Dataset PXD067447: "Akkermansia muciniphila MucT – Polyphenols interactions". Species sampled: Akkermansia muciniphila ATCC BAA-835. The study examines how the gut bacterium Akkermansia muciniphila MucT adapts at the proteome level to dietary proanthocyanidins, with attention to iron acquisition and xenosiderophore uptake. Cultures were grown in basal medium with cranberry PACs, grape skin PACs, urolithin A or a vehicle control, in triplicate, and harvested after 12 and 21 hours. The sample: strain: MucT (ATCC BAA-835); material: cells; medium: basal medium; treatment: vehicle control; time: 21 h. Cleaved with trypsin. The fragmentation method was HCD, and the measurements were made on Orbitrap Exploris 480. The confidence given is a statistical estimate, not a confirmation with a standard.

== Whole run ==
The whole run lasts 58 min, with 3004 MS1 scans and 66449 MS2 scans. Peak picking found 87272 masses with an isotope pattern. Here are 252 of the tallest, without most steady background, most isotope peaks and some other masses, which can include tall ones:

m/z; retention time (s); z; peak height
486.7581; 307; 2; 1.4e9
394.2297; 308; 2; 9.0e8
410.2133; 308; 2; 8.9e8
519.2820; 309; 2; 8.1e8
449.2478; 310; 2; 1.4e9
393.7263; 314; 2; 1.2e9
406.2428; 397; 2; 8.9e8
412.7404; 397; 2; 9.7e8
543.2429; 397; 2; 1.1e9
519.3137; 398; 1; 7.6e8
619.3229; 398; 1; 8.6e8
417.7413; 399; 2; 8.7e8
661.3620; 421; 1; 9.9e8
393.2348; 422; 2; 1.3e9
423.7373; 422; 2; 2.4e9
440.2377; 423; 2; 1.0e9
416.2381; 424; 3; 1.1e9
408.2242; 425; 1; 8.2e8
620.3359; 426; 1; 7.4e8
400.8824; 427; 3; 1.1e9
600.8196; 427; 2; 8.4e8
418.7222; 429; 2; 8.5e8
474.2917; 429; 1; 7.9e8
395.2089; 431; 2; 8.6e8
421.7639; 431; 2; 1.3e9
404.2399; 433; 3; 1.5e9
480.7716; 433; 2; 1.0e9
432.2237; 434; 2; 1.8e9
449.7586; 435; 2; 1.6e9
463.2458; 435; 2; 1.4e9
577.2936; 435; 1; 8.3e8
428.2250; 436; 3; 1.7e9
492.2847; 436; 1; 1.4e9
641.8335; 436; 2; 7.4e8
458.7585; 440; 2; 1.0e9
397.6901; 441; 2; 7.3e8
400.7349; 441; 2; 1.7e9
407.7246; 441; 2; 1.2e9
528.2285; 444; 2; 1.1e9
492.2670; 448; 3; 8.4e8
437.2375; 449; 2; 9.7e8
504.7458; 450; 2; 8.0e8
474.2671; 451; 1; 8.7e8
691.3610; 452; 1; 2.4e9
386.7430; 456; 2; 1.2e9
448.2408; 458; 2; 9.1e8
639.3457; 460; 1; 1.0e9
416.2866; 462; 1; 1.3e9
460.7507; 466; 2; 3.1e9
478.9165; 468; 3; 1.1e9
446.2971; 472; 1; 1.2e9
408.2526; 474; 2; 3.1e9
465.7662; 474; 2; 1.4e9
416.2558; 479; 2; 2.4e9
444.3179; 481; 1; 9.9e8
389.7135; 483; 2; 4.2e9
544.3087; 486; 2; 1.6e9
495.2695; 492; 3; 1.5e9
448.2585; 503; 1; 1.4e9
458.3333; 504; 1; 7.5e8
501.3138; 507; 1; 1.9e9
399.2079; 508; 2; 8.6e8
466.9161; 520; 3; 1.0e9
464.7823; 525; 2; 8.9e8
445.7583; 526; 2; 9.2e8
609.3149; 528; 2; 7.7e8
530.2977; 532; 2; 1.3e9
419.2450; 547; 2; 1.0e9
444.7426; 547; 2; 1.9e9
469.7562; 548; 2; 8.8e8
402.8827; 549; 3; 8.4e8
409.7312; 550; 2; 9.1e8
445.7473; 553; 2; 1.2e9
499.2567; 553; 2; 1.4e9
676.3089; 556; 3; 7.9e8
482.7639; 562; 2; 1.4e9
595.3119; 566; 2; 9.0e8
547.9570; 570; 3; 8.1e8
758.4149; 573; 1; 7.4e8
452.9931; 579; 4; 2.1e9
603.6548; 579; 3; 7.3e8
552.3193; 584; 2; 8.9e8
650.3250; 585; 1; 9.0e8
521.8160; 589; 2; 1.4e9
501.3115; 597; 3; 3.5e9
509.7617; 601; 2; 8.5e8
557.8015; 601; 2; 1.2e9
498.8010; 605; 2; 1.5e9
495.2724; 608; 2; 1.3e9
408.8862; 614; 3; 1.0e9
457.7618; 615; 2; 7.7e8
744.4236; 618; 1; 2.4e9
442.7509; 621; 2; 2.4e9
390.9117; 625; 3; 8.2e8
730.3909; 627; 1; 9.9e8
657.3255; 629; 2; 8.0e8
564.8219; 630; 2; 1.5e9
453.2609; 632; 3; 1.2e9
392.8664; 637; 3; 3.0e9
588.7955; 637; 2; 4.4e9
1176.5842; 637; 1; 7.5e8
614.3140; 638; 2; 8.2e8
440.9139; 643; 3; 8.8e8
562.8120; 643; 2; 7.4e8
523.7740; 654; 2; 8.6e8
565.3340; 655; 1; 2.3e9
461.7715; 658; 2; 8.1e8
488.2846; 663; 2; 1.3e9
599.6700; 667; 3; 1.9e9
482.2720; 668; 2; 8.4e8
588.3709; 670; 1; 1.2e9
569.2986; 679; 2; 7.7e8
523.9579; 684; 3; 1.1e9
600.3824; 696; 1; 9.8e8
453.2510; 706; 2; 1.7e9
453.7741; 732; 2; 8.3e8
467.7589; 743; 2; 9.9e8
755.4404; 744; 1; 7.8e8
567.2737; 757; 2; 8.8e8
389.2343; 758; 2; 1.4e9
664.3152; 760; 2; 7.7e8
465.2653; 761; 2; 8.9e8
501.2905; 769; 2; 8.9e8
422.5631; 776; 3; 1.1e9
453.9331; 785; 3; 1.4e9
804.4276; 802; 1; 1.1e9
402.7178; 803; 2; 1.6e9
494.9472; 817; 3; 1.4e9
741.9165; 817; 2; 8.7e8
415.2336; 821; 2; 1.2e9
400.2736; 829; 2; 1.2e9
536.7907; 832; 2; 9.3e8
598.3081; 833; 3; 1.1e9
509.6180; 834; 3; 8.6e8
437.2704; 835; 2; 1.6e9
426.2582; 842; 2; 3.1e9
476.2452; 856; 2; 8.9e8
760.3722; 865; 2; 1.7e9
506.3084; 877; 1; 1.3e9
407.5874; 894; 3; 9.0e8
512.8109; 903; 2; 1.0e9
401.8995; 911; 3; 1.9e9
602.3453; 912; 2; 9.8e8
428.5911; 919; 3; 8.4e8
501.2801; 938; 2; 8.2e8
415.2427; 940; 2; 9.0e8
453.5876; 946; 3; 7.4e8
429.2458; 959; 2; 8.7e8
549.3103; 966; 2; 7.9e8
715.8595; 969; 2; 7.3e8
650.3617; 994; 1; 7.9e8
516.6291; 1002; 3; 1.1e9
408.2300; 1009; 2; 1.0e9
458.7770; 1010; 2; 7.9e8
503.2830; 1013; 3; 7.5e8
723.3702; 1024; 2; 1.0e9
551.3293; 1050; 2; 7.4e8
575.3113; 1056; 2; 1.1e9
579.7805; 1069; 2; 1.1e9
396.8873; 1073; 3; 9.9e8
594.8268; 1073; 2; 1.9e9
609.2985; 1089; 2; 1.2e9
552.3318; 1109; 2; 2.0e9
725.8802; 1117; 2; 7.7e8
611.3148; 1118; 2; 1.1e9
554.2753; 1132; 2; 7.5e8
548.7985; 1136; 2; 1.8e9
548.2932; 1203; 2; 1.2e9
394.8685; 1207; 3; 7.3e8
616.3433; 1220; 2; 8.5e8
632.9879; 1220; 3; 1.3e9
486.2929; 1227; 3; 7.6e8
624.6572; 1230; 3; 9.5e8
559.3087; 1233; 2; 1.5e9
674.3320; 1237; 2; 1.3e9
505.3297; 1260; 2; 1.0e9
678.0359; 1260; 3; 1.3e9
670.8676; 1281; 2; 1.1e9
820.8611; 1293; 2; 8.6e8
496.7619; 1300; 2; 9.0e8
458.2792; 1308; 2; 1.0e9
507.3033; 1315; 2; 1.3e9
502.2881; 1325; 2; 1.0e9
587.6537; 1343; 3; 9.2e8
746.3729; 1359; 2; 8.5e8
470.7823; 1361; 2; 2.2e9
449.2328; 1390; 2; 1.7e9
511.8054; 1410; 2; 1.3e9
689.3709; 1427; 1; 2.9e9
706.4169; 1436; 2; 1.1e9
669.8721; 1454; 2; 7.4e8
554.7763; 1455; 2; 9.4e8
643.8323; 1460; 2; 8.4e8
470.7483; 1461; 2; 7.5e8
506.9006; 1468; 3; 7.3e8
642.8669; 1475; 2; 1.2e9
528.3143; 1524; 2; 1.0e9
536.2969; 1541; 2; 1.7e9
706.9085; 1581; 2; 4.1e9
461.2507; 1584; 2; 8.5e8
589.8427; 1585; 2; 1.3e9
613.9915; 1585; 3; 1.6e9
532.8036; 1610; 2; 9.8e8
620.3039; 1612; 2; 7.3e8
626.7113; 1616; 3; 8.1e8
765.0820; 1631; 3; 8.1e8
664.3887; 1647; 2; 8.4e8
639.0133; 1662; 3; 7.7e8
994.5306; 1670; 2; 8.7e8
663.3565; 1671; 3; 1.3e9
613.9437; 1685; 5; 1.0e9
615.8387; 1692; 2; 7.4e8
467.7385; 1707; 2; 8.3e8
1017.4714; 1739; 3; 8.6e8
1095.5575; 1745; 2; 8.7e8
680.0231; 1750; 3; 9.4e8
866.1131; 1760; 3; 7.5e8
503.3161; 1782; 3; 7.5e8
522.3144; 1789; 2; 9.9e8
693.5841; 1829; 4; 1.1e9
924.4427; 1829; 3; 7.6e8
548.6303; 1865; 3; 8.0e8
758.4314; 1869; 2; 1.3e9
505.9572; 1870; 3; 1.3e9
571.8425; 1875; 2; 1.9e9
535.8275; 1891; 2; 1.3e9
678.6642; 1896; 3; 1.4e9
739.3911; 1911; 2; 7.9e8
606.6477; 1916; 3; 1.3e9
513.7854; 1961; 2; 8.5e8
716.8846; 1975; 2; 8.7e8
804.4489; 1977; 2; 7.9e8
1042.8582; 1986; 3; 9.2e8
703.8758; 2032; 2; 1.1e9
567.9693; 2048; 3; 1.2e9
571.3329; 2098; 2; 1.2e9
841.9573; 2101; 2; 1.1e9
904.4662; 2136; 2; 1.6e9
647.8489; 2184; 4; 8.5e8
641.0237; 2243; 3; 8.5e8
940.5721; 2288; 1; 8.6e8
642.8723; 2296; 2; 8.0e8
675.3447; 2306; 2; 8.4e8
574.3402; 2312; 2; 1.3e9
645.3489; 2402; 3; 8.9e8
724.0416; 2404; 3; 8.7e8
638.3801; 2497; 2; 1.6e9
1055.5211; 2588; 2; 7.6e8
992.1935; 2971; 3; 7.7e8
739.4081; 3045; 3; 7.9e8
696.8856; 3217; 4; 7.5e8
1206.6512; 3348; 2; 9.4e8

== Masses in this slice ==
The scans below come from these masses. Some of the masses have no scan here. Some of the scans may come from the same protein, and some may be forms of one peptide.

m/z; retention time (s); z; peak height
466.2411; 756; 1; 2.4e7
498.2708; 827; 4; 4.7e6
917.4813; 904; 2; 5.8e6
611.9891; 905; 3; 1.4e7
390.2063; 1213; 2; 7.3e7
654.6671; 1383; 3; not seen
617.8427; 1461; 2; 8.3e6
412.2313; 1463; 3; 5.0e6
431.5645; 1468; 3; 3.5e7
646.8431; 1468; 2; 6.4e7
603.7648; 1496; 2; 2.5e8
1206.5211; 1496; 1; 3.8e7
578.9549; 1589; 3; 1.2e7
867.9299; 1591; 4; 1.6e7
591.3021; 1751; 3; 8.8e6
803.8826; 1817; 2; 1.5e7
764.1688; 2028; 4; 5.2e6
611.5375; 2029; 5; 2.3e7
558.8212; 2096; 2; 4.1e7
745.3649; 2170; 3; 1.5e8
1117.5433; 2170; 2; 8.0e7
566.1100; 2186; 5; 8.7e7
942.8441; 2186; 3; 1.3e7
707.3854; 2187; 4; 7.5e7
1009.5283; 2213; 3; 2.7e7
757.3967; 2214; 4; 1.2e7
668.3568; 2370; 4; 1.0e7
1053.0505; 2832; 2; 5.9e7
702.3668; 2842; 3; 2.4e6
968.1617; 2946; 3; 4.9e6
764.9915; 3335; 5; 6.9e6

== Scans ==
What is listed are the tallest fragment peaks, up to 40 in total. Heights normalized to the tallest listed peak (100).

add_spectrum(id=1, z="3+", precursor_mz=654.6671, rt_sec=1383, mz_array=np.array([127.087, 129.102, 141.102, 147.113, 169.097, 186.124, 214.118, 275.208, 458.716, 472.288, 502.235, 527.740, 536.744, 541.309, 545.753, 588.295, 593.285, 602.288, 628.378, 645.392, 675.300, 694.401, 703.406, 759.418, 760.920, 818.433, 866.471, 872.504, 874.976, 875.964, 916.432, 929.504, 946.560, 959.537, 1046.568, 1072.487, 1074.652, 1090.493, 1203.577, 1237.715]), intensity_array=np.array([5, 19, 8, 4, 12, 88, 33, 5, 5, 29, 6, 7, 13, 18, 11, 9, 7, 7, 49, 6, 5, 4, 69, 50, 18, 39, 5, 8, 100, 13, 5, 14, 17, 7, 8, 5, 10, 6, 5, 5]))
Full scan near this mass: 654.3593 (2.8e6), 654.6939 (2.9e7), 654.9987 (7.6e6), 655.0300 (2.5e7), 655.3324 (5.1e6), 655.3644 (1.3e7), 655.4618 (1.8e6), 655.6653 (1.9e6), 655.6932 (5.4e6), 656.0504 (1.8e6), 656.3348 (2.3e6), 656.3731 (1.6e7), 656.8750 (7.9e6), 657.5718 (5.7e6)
Peaks accounted for: {"y4": 472.288, "y6 +GV": 628.378, "y7 +M": 759.418, "y8 +I": 872.504, "y9 +S": 959.537, "y10 +S": 1046.568, "b7": 916.432, "b7++": 458.716, "b8++ +S": 502.235, "b9 +S": 1090.493, "b9++": 545.753, "b10 +I": 1203.577, "b10++": 602.288, "b9-H2O": 1072.487, "b9-H2O++": 536.744, "b10-H2O++": 593.285}
Top candidate: RKQC[Propionamide]EEASSIMGVPSLR (prob. 0.35)

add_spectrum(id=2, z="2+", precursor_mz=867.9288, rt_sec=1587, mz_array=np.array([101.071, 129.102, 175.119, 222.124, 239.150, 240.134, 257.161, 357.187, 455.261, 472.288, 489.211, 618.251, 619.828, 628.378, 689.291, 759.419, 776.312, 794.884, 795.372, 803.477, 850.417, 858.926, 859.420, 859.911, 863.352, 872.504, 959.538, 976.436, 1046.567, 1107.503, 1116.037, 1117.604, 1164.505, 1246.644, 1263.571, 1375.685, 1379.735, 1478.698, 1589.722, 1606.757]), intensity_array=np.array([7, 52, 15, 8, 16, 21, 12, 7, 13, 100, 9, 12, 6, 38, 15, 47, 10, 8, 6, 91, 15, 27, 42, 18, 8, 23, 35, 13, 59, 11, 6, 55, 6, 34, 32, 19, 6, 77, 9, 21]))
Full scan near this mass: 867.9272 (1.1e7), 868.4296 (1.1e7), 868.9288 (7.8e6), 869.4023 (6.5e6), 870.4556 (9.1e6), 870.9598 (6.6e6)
Peaks accounted for: {"y1 +R": 175.119, "y4 +PSL": 472.288, "y6 +GV": 628.378, "y7 +M": 759.419, "y8 +I": 872.504, "y9 +S": 959.538, "y10 +S": 1046.567, "y11 +A": 1117.604, "y12 +E": 1246.644, "y13 +E": 1375.685, "y14 +C": 1478.698, "y15 +Q": 1606.757, "b2 +KQ": 257.161, "b4 +CE": 489.211, "b5 +E": 618.251, "b6 +A": 689.291, "b8 +SS": 863.352, "b9 +I": 976.436, "b11 +MG": 1164.505, "b12 +V": 1263.571, "y4-NH3": 455.261, "y15-NH3": 1589.722, "y15-H2O++": 794.884, "y15-NH3++": 795.372, "b2-H2O": 239.150, "b2-NH3": 240.134, "precursor-H2O++": 858.926, "precursor-NH3++": 859.420, "Imm-Q": 101.071}
Top candidate: KQCEEASSIMGVPSLR (prob. 0.99)

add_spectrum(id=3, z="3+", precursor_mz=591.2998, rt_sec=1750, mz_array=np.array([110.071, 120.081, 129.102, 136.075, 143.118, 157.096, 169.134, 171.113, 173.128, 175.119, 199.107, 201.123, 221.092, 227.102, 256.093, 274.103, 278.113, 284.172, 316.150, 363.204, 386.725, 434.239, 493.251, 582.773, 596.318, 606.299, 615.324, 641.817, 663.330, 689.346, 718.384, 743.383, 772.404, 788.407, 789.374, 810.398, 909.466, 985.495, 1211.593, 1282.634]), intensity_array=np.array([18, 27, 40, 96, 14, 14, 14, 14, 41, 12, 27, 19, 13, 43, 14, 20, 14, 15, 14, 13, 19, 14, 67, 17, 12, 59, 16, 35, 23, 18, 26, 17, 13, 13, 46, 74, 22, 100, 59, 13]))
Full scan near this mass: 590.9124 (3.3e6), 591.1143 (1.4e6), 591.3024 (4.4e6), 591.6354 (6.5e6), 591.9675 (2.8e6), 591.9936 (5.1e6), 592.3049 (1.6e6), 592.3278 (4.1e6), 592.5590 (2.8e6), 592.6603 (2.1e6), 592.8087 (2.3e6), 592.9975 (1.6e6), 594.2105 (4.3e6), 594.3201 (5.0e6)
Peaks accounted for: {"y2 +HK": 284.172, "y5 +SML": 615.324, "y6 +C[Propionamide]": 789.374, "y8 +PV": 985.495, "y8++": 493.251, "y10 +PE": 1211.593, "y10++": 606.299, "y11 +A": 1282.634, "y11++": 641.817, "b2 +VG": 157.096, "a2": 129.102, "internal GI-CO": 143.118, "internal GI": 171.113, "internal PE-CO": 199.107, "internal GY": 221.092, "internal PE": 227.102, "internal GYG": 278.113, "Imm-H": 110.071, "Imm-Y": 136.075}
Top candidate: VGYGIAPEPVC[Propionamide]SMLHK (prob. 0.40)

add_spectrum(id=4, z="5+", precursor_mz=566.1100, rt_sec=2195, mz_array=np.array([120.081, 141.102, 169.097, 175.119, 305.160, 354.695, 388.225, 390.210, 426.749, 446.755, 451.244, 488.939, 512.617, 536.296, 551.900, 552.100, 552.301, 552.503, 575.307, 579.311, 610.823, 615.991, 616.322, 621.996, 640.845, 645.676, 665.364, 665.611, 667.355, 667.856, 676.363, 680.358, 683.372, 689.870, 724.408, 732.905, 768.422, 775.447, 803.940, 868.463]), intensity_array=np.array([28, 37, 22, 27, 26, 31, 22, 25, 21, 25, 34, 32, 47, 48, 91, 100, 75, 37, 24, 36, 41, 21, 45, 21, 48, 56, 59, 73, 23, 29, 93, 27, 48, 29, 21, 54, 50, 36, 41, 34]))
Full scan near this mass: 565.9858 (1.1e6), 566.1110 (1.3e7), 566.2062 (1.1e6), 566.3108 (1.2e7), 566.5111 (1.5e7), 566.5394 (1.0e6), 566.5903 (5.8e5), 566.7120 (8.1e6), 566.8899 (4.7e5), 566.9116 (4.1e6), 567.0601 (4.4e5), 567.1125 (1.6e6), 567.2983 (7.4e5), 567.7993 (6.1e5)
Peaks accounted for: {"y1 +R": 175.119, "y6++": 426.749, "y10++": 640.845, "y11++ +A": 676.363, "y11+++": 451.244, "y12++ +L": 732.905, "y12+++": 488.939, "y13++ +A": 768.422, "y13+++": 512.617, "y14++ +A": 803.940, "y14+++": 536.296, "y15++ +E": 868.463, "y15+++": 579.311, "y16+++ +Q": 621.996, "y17+++ +A": 645.676, "y18+++ +L": 683.372, "y24^5": 551.900, "b2 +AP": 169.097, "b7++": 390.210, "b8++ +L": 446.755, "b11++ +AQE": 610.823, "y11-H2O++": 667.355, "a2": 141.102, "Imm-F": 120.081, "y24^5 isotope": 552.100, "y24^5 2nd isotope": 552.301, "y24^5 3rd isotope": 552.503, "y11-H2O++ isotope": 667.856}
Top candidate: APFNLHVLAQEAALAALEDREHVRR (prob. 0.99)

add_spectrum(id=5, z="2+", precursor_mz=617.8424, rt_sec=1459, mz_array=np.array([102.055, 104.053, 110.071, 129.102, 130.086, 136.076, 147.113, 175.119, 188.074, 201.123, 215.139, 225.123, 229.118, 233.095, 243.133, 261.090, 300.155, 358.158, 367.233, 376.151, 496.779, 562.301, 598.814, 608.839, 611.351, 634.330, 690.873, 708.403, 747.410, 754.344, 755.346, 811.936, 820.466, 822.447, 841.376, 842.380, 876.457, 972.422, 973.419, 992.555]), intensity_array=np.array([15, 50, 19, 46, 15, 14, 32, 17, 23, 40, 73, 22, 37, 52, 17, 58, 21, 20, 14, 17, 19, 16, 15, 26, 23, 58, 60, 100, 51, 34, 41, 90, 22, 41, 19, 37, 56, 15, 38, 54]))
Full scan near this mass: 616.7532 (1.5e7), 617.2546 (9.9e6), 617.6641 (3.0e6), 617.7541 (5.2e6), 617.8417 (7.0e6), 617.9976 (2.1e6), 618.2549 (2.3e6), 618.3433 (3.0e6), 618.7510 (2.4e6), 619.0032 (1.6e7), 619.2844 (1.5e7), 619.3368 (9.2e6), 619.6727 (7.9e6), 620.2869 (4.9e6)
Peaks accounted for: {"y1 +K": 147.113, "y5": 611.351, "y6 +P": 708.403, "y7 +N": 822.447, "y9 +GL": 992.555, "y9++": 496.779, "b2 +EL": 243.133, "b3 +G": 300.155, "y1-H2O": 129.102, "y1-NH3": 130.086, "b2-H2O": 225.123, "a1": 102.055, "a2": 215.139, "precursor-H2O++": 608.839, "internal PHDIV": 562.301, "Imm-H": 110.071}
Top candidate: ELGLNPHDIVK (prob. 0.99)

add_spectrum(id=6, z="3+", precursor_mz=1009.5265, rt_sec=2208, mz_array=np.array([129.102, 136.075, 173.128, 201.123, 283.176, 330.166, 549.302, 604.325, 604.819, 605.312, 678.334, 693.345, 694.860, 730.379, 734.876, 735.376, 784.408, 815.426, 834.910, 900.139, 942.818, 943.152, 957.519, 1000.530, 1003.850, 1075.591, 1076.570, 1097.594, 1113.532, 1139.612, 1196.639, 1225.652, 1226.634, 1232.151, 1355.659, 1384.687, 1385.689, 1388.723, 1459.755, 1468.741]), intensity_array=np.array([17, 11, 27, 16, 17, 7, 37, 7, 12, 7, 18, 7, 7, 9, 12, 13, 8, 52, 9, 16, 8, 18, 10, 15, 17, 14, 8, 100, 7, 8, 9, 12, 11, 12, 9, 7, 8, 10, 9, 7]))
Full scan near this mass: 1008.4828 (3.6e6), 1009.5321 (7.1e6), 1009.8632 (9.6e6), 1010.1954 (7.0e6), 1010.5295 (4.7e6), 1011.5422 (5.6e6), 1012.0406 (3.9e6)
Peaks accounted for: {"y7": 815.426, "y10 +PGK": 1097.594, "y10++": 549.302, "y11 +Q": 1225.652, "y12 +Y": 1388.723, "y12++": 694.860, "y13 +A": 1459.755, "y13++": 730.379, "y17++": 957.519, "y19++ +HV": 1075.591, "y20++ +Q": 1139.612, "y21++ +N": 1196.639, "y22++ +A": 1232.151, "y25+++ +ESF": 942.818, "b2 +SI": 201.123, "b3 +E": 330.166, "b10": 1113.532, "b12 +LE": 1355.659, "b12++": 678.334, "b13 +L": 1468.741, "b13++": 734.876, "b14++ +V": 784.408, "y11-H2O++": 604.325, "y11-NH3++": 604.819, "a2": 173.128, "precursor-NH3+++": 1003.850, "internal PGK": 283.176, "Imm-Y": 136.075, "b13++ isotope": 735.376, "y25+++ isotope": 943.152}
Top candidate: SIESFANQHVLELVAYQPGKPIEETAR (prob. 0.99)

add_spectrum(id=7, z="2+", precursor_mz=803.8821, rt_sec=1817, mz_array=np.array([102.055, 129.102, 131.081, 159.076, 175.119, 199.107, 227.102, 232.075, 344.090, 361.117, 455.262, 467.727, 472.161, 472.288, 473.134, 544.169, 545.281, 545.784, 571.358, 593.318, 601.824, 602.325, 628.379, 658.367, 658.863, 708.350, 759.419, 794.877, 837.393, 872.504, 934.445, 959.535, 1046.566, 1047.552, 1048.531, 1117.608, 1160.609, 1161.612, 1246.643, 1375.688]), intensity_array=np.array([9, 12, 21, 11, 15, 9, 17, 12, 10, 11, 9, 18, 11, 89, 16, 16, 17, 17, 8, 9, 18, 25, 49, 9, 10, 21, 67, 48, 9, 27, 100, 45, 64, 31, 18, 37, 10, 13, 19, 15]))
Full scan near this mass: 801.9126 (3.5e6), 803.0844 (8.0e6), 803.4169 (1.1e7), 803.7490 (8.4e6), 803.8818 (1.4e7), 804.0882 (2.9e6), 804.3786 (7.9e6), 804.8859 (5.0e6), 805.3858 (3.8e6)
Compared with scan 2, this peptide measures about 128.09 Da lighter. Recurring here: that scan's y6, y7, y8, y9, y10, y11, y12 and y13. Moved by the same mass: that scan's b4 to 361.117 (b3 here).
Peaks accounted for: {"y1 +R": 175.119, "y4 +PSL": 472.288, "y5 +V": 571.358, "y6 +G": 628.379, "y7 +M": 759.419, "y8 +I": 872.504, "y9 +S": 959.535, "y10 +S": 1046.566, "y11 +A": 1117.608, "y12 +E": 1246.643, "y13 +E": 1375.688, "b2 +QC": 232.075, "b3 +E": 361.117, "y4-NH3": 455.262, "b3-NH3": 344.090, "b4-NH3": 473.134, "b5-NH3": 544.169, "precursor-H2O++": 794.877, "Imm-E": 102.055}
Top candidate: QCEEASSIMGVPSLR (prob. 0.99)
Probably co-isolated: SAPEKNYKDTILLPETGFPMR (3+), giving b2 159.076, y6 708.350, y7 837.393, y8 934.445, y10 1160.609

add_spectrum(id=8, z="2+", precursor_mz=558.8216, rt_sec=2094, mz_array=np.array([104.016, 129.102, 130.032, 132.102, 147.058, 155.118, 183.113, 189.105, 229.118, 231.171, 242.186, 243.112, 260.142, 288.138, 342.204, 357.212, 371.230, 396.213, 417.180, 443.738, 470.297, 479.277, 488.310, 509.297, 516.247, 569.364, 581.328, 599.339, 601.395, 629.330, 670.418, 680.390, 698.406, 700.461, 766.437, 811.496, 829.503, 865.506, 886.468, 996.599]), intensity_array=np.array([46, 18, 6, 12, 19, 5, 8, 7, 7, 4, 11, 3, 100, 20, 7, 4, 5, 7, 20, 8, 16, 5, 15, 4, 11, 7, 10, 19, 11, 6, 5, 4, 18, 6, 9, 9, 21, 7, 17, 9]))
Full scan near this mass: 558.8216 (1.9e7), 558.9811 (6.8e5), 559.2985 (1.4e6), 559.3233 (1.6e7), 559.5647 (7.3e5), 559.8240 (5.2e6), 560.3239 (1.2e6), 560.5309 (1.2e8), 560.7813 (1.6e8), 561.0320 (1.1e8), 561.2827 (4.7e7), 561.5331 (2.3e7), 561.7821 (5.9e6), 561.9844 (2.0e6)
Peaks accounted for: {"y1 +L": 132.102, "y2 +V": 231.171, "y4 +KE": 488.310, "y5 +L": 601.395, "y6 +V": 700.461, "y7 +E": 829.503, "b2 +C[Propionamide]I": 288.138, "b3 +E": 417.180, "b4 +V": 516.247, "b5 +L": 629.330, "b7 +KE": 886.468, "b7++": 443.738, "y3-H2O": 342.204, "y4-H2O": 470.297, "y7-H2O": 811.496, "a1": 147.058, "a2": 260.142, "internal EV": 229.118, "internal LK": 242.186, "internal KEV": 357.212, "internal LKE": 371.230}
Top candidate: C[Propionamide]IEVLKEVL (prob. 0.70)

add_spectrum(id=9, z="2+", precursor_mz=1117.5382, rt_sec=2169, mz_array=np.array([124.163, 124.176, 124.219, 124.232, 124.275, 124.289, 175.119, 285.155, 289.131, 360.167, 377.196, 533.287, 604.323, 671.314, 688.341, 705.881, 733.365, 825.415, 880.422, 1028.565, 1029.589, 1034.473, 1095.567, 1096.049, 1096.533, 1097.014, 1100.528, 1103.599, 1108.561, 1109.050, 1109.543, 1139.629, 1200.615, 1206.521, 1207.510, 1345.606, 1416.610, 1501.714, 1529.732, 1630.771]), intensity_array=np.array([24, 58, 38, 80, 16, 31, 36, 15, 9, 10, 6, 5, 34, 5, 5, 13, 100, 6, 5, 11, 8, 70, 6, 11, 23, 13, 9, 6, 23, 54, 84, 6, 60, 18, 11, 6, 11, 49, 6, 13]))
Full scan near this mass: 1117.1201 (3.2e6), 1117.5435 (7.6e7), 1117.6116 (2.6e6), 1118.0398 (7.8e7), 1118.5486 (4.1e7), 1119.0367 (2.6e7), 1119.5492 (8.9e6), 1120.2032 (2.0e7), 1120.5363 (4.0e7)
Peaks accounted for: {"y1 +R": 175.119, "y3 +AM": 377.196, "y5 +GV": 533.287, "y6 +A": 604.323, "y7 +E": 733.365, "y9 +WD": 1034.473, "y11 +GD": 1206.521, "b3 +VNA": 285.155, "b7": 688.341, "b10 +LAR": 1028.565, "b12 +GD": 1200.615, "b14 +WD": 1501.714, "b15 +E": 1630.771, "y2-NH3": 289.131, "y3-NH3": 360.167, "y12-NH3": 1345.606, "b7-NH3": 671.314}
Top candidate: VNAFANALARGDWDEAGVAMR (prob. 0.90)

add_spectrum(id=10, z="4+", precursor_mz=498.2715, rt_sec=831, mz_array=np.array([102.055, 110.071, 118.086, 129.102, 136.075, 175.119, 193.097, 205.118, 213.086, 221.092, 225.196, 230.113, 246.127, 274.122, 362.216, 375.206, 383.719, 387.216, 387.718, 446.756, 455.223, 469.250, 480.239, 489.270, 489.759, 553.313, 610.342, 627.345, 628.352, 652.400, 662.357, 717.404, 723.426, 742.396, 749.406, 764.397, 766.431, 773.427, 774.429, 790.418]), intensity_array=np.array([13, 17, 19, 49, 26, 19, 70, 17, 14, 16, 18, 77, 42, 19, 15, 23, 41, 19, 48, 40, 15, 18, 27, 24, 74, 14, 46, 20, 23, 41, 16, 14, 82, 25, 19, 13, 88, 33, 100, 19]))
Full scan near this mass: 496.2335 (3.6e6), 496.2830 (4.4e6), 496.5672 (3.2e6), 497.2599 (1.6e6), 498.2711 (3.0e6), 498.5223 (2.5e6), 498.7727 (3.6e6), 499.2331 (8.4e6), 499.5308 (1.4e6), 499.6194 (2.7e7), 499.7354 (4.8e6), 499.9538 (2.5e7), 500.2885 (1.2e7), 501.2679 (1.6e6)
Peaks accounted for: {"y1 +V": 118.086, "y2 +S": 205.118, "b5": 627.345, "b6 +H": 764.397, "b7++ +K": 446.756, "Imm-E": 102.055, "Imm-H": 110.071}
Top candidate: RLIEDHKPLEKEPAESV (prob. 0.90)

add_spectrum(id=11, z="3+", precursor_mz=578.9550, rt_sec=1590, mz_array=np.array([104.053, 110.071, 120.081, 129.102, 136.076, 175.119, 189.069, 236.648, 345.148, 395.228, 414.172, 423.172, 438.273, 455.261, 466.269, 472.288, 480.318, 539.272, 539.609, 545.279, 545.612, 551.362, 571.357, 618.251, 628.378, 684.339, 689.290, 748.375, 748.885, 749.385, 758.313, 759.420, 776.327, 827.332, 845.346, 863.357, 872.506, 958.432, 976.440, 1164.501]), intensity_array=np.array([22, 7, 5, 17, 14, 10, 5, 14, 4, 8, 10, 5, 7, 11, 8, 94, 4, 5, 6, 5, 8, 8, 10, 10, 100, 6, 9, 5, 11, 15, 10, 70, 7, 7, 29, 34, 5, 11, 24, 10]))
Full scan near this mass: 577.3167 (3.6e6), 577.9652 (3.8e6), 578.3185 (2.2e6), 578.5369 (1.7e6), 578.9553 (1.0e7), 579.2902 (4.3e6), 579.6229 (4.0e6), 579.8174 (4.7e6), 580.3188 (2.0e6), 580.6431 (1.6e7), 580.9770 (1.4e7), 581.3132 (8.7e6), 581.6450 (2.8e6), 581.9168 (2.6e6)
Same neutral mass as scan 2, in a different charge state and at about the same time. Shared peaks include scan 2's b8, b9, b11, y1, y4, y6, y7 and y8.
Peaks accounted for: {"y1 +R": 175.119, "y4 +PSL": 472.288, "y4++": 236.648, "y5 +V": 571.357, "y6 +G": 628.378, "y7 +M": 759.420, "y8 +I": 872.506, "b5": 618.251, "b6 +A": 689.290, "b6++": 345.148, "b7 +S": 776.327, "b8 +S": 863.357, "b9 +I": 976.440, "b11 +MG": 1164.501, "y4-NH3": 455.261, "b2-H2O++": 120.081, "b7-H2O": 758.313, "b8-H2O": 845.346, "b9-H2O": 958.432, "internal MG": 189.069, "Imm-M": 104.053}
Top candidate: KQCEEASSIMGVPSLR (prob. 0.99)

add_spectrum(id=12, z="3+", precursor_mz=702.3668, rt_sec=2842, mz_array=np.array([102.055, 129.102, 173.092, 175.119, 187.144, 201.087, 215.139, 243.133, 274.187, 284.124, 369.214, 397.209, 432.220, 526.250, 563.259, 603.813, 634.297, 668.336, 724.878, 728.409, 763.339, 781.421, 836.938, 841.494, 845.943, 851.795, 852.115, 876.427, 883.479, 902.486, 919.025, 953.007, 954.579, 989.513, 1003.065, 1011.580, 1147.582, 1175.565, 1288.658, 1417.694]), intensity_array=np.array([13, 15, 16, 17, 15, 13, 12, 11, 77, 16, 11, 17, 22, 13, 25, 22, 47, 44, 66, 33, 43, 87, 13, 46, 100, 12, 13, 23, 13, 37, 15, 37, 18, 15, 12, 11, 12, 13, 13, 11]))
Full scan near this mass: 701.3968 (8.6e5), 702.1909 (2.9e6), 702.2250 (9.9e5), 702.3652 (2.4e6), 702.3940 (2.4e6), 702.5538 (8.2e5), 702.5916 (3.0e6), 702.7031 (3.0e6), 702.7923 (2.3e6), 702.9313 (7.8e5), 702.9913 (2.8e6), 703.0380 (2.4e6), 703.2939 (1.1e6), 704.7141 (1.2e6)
Peaks accounted for: {"y1 +R": 175.119, "y2 +V": 274.187, "y10++": 603.813, "y11++ +E": 668.336, "y12++ +L": 724.878, "y13++ +L": 781.421, "y14++ +E": 845.943, "y15++ +L": 902.486, "y16++ +T": 953.007, "b2 +EA": 201.087, "y14-H2O++": 836.938, "b3-H2O": 284.124, "b4-H2O": 397.209, "b5-H2O": 526.250, "a1": 102.055, "a2": 173.092, "internal TL-CO": 187.144, "internal TL": 215.139, "internal LE": 243.133}
Top candidate: EATLELLESFREQLGDVR (prob. 0.99)
Probably co-isolated: KGPIFANLILADEINRAPAKVQSALLEAMQER (5+), giving y3 432.220, y4 563.259, y5 634.297, b7 728.409, y6 763.339, b8 841.494, y7 876.427, b9 954.579, y8 989.513, y10 1147.582

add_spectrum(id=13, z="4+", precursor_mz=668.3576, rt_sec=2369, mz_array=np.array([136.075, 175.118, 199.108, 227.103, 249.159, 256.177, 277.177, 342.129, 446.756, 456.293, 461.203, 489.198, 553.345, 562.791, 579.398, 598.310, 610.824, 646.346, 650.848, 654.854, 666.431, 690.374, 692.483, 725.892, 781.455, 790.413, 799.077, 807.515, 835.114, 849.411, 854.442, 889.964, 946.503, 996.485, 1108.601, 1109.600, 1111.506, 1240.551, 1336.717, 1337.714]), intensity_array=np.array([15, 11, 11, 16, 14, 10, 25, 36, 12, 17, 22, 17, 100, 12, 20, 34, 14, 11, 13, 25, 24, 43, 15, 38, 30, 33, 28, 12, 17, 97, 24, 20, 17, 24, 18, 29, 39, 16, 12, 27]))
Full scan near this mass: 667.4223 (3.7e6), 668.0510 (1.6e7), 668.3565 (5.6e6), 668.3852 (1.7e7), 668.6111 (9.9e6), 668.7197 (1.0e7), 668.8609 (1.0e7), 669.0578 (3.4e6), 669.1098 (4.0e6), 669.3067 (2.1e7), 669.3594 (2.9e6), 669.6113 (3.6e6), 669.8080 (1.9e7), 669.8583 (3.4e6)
Relative to scan 4, this peptide measures about 156.11 Da lighter. The peaks in common include that scan's b8++, b11++ and y1. Shifted by that mass, divided by the ion's charge: that scan's y10++ to 562.791 (y9++ here), y11++ to 598.310 (y10++ here), y12++ to 654.854 (y11++ here), y13++ to 690.374 (y12++ here), y14++ to 725.892 (y13++ here).
Peaks accounted for: {"y1 +R": 175.118, "y9++": 562.791, "y10++ +A": 598.310, "y11++ +L": 654.854, "y12++ +A": 690.374, "y13++ +A": 725.892, "y14++ +E": 790.413, "y15++ +Q": 854.442, "y16++ +A": 889.964, "y17++ +L": 946.503, "b8++": 446.756, "b11++ +AQE": 610.824, "b12++ +A": 646.346, "y2-H2O": 256.177}
Top candidate: APFNLHVLAQEAALAALEDREHVR (prob. 0.90)

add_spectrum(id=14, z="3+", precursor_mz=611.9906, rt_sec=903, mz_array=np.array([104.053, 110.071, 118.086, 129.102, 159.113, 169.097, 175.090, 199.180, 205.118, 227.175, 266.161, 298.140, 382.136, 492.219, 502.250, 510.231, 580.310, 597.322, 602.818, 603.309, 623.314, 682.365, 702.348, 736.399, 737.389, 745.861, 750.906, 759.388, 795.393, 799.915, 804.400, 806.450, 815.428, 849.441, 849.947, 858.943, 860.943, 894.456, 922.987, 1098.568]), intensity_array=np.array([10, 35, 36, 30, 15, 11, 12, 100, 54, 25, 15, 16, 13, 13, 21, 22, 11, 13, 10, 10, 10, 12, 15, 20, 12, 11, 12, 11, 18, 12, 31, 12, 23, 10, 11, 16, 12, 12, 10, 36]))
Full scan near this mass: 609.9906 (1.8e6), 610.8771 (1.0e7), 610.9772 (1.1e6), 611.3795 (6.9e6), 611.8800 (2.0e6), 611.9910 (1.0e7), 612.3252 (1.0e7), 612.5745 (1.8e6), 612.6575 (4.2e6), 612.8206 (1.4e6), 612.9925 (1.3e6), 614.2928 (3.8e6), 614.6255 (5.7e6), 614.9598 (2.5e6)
Peaks accounted for: {"y1 +V": 118.086, "y2 +S": 205.118, "y5 +PAE": 502.250, "y7 +KE": 759.388, "y10 +PLE": 1098.568, "y12++ +HK": 682.365, "y14++ +ED": 804.400, "y15++ +I": 860.943, "b2 +LI": 227.175, "b6": 736.399, "b13++": 750.906, "b14++ +E": 815.428, "b15++ +S": 858.943, "y14-H2O++": 795.393, "b15-H2O++": 849.947, "a2": 199.180, "internal PA": 169.097, "internal HK": 266.161, "internal EPA": 298.140, "internal EDH": 382.136, "internal EDHK": 510.231, "internal PLEKE": 597.322, "Imm-H": 110.071}
Top candidate: LIEDHKPLEKEPAESV (prob. 0.99)

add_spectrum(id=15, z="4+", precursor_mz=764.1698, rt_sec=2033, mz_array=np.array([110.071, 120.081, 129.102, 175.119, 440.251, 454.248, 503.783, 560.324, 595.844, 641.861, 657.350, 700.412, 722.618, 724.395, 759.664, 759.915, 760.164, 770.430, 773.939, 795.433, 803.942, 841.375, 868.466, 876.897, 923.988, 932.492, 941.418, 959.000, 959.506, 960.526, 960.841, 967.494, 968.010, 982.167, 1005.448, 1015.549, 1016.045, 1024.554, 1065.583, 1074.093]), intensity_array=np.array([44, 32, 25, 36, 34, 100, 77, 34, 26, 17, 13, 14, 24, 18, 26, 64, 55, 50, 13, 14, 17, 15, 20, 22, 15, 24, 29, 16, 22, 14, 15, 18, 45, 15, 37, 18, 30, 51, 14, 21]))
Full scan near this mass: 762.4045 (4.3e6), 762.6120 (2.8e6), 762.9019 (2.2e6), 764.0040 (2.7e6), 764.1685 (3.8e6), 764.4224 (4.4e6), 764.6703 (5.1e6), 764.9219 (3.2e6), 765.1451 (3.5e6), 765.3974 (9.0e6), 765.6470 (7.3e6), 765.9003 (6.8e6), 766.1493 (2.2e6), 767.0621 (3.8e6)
Relative to scan 4, the neutral mass is about 227.14 Da heavier. Shared peaks include scan 4's y1, y14++ and y15++. Shifted by that mass, divided by the ion's charge: scan 4's b7++ to 503.783 (b9++ here), b8++ to 560.324 (b10++ here), b11++ to 724.395 (b13++ here).
Peaks accounted for: {"y1 +R": 175.119, "y14++": 803.942, "y15++ +E": 868.466, "y16++ +Q": 932.492, "y17++ +A": 968.010, "y18++ +L": 1024.554, "y19++ +V": 1074.093, "b6": 657.350, "b7 +L": 770.430, "b8++ +H": 454.248, "b9++ +V": 503.783, "b10++ +L": 560.324, "b11++ +A": 595.844, "b12+++ +Q": 440.251, "b13++ +E": 724.395, "b14++ +A": 759.915, "b15++ +A": 795.433, "b26+++": 960.526, "y16-NH3++": 923.988, "y17-H2O++": 959.000, "y17-NH3++": 959.506, "y18-H2O++": 1015.549, "y18-NH3++": 1016.045, "y19-NH3++": 1065.583, "precursor-H2O++++": 759.664, "Imm-H": 110.071, "Imm-F": 120.081}
Top candidate: ARAPFNLHVLAQEAALAALEDREHVRR (prob. 0.90)

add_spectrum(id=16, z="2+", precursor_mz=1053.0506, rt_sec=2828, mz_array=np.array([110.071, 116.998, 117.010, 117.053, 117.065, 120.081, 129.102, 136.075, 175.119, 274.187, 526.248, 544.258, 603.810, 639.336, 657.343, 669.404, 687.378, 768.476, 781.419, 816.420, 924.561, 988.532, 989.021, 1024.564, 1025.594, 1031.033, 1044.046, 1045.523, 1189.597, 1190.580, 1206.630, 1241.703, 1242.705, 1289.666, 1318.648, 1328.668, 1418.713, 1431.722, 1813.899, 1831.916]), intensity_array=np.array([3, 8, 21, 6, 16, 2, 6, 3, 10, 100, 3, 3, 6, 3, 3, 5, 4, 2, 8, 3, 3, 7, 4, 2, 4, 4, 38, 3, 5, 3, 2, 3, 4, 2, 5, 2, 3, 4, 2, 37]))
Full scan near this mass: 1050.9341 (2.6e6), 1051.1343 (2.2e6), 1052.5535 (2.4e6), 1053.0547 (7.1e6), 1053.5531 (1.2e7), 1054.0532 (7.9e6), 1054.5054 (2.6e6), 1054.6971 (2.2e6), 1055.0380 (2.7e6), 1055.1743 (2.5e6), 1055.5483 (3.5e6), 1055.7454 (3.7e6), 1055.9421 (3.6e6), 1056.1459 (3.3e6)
The same neutral mass as scan 12, at another charge and at about the same time. Recurring here: that scan's y1, y2, y10++ and y13++.
Peaks accounted for: {"y1 +R": 175.119, "y2 +V": 274.187, "y6": 687.378, "y7 +E": 816.420, "y10 +SFR": 1206.630, "y10++": 603.810, "y13++ +LLE": 781.419, "y17++": 988.532, "b5": 544.258, "b6 +L": 657.343, "b11": 1289.666, "b12 +E": 1418.713, "b16": 1831.916, "y10-NH3": 1189.597, "y11-NH3": 1318.648, "y12-NH3": 1431.722, "b5-H2O": 526.248, "b6-H2O": 639.336, "b16-H2O": 1813.899, "precursor-H2O++": 1044.046, "Imm-F": 120.081}
Top candidate: EATLELLESFREQLGDVR (prob. 0.90)
Probably co-isolated: FTATDLDVCITGVVPANVLR (2+), giving y6 669.404, y7 768.476, y9 924.561, y12 1241.703

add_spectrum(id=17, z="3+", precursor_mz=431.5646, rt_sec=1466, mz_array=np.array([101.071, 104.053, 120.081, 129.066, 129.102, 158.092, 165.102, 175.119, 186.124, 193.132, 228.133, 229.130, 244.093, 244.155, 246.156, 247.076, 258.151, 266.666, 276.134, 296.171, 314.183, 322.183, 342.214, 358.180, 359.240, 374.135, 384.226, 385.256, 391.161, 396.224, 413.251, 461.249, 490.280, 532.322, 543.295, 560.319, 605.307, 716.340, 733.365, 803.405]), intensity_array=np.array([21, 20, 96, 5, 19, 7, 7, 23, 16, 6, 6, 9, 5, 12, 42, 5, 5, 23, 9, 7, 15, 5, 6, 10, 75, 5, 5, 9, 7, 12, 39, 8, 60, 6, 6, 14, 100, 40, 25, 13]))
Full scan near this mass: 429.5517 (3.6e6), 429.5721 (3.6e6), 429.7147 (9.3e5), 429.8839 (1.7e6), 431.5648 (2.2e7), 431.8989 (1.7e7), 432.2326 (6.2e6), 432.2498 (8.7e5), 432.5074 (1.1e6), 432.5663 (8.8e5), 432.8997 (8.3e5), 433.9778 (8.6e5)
Peaks accounted for: {"y1 +R": 175.119, "y2 +A": 246.156, "y3 +L": 359.240, "y4 +M": 490.280, "y5 +D": 605.307, "y6 +Q": 733.365, "b2 +GK": 186.124, "b3 +Q": 314.183, "b4 +V": 413.251, "b5 +F": 560.319, "b7 +QD": 803.405, "y1-NH3": 158.092, "y2-NH3": 229.130, "y3-NH3": 342.214, "y6-NH3": 716.340, "y6-H2O++": 358.180, "b3-H2O": 296.171, "b4-NH3": 396.224, "b5-NH3": 543.295, "a4": 385.256, "a5": 532.322, "internal QV": 228.133, "internal QD": 244.093, "internal DM": 247.076, "internal FQ": 276.134, "internal FQD": 391.161, "Imm-Q": 101.071, "Imm-M": 104.053, "Imm-F": 120.081}
Top candidate: GKQVFQDMLAR (prob. 0.99)

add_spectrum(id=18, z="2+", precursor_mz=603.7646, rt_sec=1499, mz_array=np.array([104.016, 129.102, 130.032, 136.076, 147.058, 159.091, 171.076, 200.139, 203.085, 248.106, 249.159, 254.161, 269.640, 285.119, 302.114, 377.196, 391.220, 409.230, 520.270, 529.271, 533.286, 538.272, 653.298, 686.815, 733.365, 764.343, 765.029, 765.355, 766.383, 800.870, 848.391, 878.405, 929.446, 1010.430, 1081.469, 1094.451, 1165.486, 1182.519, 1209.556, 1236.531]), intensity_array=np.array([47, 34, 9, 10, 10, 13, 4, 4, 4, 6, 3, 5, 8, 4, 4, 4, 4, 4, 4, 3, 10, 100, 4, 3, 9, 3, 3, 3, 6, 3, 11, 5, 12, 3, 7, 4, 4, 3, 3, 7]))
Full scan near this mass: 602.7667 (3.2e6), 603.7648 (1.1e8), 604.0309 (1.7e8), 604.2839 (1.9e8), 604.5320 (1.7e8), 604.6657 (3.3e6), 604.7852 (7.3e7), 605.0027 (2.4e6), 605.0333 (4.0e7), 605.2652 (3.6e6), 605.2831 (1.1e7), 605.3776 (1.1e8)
Compared with scan 9, this peptide measures about 1027.55 Da lighter. Shared peaks include scan 9's y3, y5 and y7.
Peaks accounted for: {"y3 +AMR": 377.196, "y5 +GV": 533.286, "y7 +EA": 733.365, "y8 +D": 848.391, "Imm-W": 159.091}
Top candidate: GDWDEAGVAMR (prob. 0.90)

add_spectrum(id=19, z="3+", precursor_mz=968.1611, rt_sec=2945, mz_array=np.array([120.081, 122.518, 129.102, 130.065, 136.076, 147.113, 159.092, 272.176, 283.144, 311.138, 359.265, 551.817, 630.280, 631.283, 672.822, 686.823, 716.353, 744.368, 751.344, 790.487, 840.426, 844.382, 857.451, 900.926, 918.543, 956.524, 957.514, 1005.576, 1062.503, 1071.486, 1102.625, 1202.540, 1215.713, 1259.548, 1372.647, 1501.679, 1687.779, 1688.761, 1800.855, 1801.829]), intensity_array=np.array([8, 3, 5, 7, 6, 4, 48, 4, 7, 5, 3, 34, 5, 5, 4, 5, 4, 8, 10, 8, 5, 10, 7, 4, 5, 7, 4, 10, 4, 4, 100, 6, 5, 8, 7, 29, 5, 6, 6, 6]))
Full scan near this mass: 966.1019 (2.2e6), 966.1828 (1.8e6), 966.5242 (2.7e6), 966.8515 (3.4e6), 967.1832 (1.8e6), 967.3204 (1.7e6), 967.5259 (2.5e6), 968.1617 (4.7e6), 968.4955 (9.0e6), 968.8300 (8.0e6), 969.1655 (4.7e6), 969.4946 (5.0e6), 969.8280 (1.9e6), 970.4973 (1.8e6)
Peaks accounted for: {"y1 +K": 147.113, "y3 +LV": 359.265, "y7": 790.487, "y8 +Q": 918.543, "y9 +S": 1005.576, "y10 +P": 1102.625, "y10++": 551.817, "y11 +I": 1215.713, "b2 +FY": 311.138, "b8": 1071.486, "b9 +M": 1202.540, "b10 +G": 1259.548, "b10++": 630.280, "b11 +L": 1372.647, "b11++": 686.823, "b12 +E": 1501.679, "b12++": 751.344, "b13 +W": 1687.779, "b13++": 844.382, "b14 +I": 1800.855, "b14++": 900.926, "y1-H2O": 129.102, "a2": 283.144, "internal PSQGNF": 631.283, "Imm-F": 120.081, "Imm-Y": 136.076, "Imm-W": 159.092}
Top candidate: FYEQAFREMGLEWIPSQGNFILVK (prob. 0.99)

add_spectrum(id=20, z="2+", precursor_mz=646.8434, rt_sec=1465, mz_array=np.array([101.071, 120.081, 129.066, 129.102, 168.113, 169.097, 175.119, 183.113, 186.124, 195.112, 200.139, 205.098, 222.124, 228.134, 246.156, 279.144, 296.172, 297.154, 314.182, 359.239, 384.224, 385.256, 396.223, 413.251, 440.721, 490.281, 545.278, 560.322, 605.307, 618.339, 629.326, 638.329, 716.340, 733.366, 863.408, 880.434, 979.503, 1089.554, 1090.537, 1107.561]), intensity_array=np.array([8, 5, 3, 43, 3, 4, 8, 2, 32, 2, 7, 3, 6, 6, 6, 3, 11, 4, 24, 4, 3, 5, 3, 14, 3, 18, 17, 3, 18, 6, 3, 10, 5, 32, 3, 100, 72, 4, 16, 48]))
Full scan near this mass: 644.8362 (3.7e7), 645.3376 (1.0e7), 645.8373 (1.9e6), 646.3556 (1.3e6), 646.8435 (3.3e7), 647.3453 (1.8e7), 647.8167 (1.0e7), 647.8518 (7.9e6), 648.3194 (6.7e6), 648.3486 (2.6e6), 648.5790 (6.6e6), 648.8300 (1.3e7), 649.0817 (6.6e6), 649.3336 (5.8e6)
The same neutral mass as scan 17, in a different charge state and at about the same time. Recurring here: scan 17's b4, b5, y1, y2, y3, y4, y5 and y6.
Peaks accounted for: {"y1 +R": 175.119, "y2 +A": 246.156, "y3 +L": 359.239, "y4 +M": 490.281, "y5 +D": 605.307, "y6 +Q": 733.366, "y7 +F": 880.434, "y7++": 440.721, "y8 +V": 979.503, "y9 +Q": 1107.561, "b2 +GK": 186.124, "b3 +Q": 314.182, "b4 +V": 413.251, "b5 +F": 560.322, "y6-NH3": 716.340, "y7-NH3": 863.408, "y9-H2O": 1089.554, "y9-NH3": 1090.537, "y9-H2O++": 545.278, "b2-H2O": 168.113, "b2-NH3": 169.097, "b3-H2O": 296.172, "b3-NH3": 297.154, "b4-NH3": 396.223, "a4": 385.256, "precursor-NH3++": 638.329, "internal QV-CO": 200.139, "internal QV": 228.134, "Imm-Q": 101.071, "Imm-F": 120.081}
Top candidate: GKQVFQDMLAR (prob. 0.99)

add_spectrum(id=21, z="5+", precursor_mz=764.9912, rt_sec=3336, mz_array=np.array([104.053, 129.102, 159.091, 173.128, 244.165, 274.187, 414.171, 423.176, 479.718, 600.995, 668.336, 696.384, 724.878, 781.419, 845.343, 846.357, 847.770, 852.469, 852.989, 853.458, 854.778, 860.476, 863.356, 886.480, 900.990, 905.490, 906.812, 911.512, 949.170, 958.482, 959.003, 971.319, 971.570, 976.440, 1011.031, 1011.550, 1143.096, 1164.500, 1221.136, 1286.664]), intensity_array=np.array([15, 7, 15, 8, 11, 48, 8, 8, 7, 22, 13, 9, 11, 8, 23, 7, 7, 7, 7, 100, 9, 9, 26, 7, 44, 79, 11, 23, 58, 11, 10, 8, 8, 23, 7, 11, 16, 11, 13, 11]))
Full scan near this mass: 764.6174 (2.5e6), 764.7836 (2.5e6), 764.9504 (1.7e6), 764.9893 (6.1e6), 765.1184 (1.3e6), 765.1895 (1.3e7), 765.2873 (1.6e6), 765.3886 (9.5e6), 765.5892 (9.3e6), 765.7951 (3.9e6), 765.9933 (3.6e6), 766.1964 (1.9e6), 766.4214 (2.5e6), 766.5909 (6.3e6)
Relative to scan 12, the neutral mass is about 1715.84 Da heavier. The peaks in common include scan 12's y2, y11++, y12++ and y13++.
Peaks accounted for: {"y2 +VR": 274.187, "y11++": 668.336, "y12++ +L": 724.878, "y13++ +L": 781.419, "y22+++": 853.458, "y23+++ +V": 886.480, "y24+++ +G": 905.490, "y25+++ +M": 949.170, "b8": 863.356, "b9 +I": 976.440, "b11 +MG": 1164.500, "b8-H2O": 845.343, "b8-H2O++": 423.176, "b9-H2O++": 479.718, "Imm-M": 104.053}
Top candidate: KQCEEASSIMGVPSLREATLELLESFREQLGDVR (prob. 0.90)

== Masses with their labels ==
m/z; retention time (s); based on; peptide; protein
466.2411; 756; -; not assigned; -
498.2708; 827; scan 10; RLIEDHKPLEKEPAESV; Uncharacterized protein (B2UQJ8)
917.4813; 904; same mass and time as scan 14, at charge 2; LIEDHKPLEKEPAESV; Uncharacterized protein (B2UQJ8)
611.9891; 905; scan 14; LIEDHKPLEKEPAESV; Uncharacterized protein (B2UQJ8)
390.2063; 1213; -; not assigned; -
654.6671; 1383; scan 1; RKQC[Propionamide]EEASSIMGVPSLR (only a guess); Galactokinase (B2UQR6), if the peptide is right
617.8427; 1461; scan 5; ELGLNPHDIVK; hisC
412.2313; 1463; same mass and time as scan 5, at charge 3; ELGLNPHDIVK; hisC
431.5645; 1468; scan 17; GKQVFQDMLAR; hisC
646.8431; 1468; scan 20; GKQVFQDMLAR; hisC
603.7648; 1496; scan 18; GDWDEAGVAMR; Galactokinase (B2UQR6)
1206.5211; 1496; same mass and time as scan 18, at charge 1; GDWDEAGVAMR; Galactokinase (B2UQR6)
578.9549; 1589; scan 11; KQCEEASSIMGVPSLR; Galactokinase (B2UQR6)
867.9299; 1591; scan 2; KQCEEASSIMGVPSLR; Galactokinase (B2UQR6)
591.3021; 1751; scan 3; VGYGIAPEPVC[Propionamide]SMLHK (only a guess); hisC, if the peptide is right
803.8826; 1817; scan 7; QCEEASSIMGVPSLR; Galactokinase (B2UQR6)
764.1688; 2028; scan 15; ARAPFNLHVLAQEAALAALEDREHVRR; hisC
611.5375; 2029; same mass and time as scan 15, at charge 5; ARAPFNLHVLAQEAALAALEDREHVRR; hisC
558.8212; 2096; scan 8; C[Propionamide]IEVLKEVL (uncertain); hisC, if the peptide is right
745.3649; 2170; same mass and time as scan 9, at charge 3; VNAFANALARGDWDEAGVAMR; Galactokinase (B2UQR6)
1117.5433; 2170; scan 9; VNAFANALARGDWDEAGVAMR; Galactokinase (B2UQR6)
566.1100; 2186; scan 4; APFNLHVLAQEAALAALEDREHVRR; hisC
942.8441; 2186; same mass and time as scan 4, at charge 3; APFNLHVLAQEAALAALEDREHVRR; hisC
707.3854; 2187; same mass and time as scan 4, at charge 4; APFNLHVLAQEAALAALEDREHVRR; hisC
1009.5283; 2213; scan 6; SIESFANQHVLELVAYQPGKPIEETAR; hisC
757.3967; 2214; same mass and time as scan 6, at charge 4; SIESFANQHVLELVAYQPGKPIEETAR; hisC
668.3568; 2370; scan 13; APFNLHVLAQEAALAALEDREHVR; hisC
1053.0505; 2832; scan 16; EATLELLESFREQLGDVR; Galactokinase (B2UQR6)
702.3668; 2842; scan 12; EATLELLESFREQLGDVR; Galactokinase (B2UQR6)
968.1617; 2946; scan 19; FYEQAFREMGLEWIPSQGNFILVK; hisC
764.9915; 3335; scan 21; KQCEEASSIMGVPSLREATLELLESFREQLGDVR; Galactokinase (B2UQR6)

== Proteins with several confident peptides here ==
- Scans 2, 7, 9, 11, 12, 16, 18 and 21: 6 peptides of Galactokinase (Amuc_0969, B2UQR6). These scans cover residues 233-266 and 280-300 of its 392 residues. Scan 1 may belong here too.
- Scans 4, 5, 6, 13, 15, 17, 19 and 20: 7 peptides of Histidinol-phosphate aminotransferase (hisC, B2UPR9). These scans cover residues 2-39, 252-278, 289-312 and 316-326 of its 363 residues. Scans 3 and 8 may belong here too.
- Scans 10 and 14: 2 peptides of Uncharacterized protein (Amuc_0900, B2UQJ8). These scans cover residues 127-143 of its 143 residues.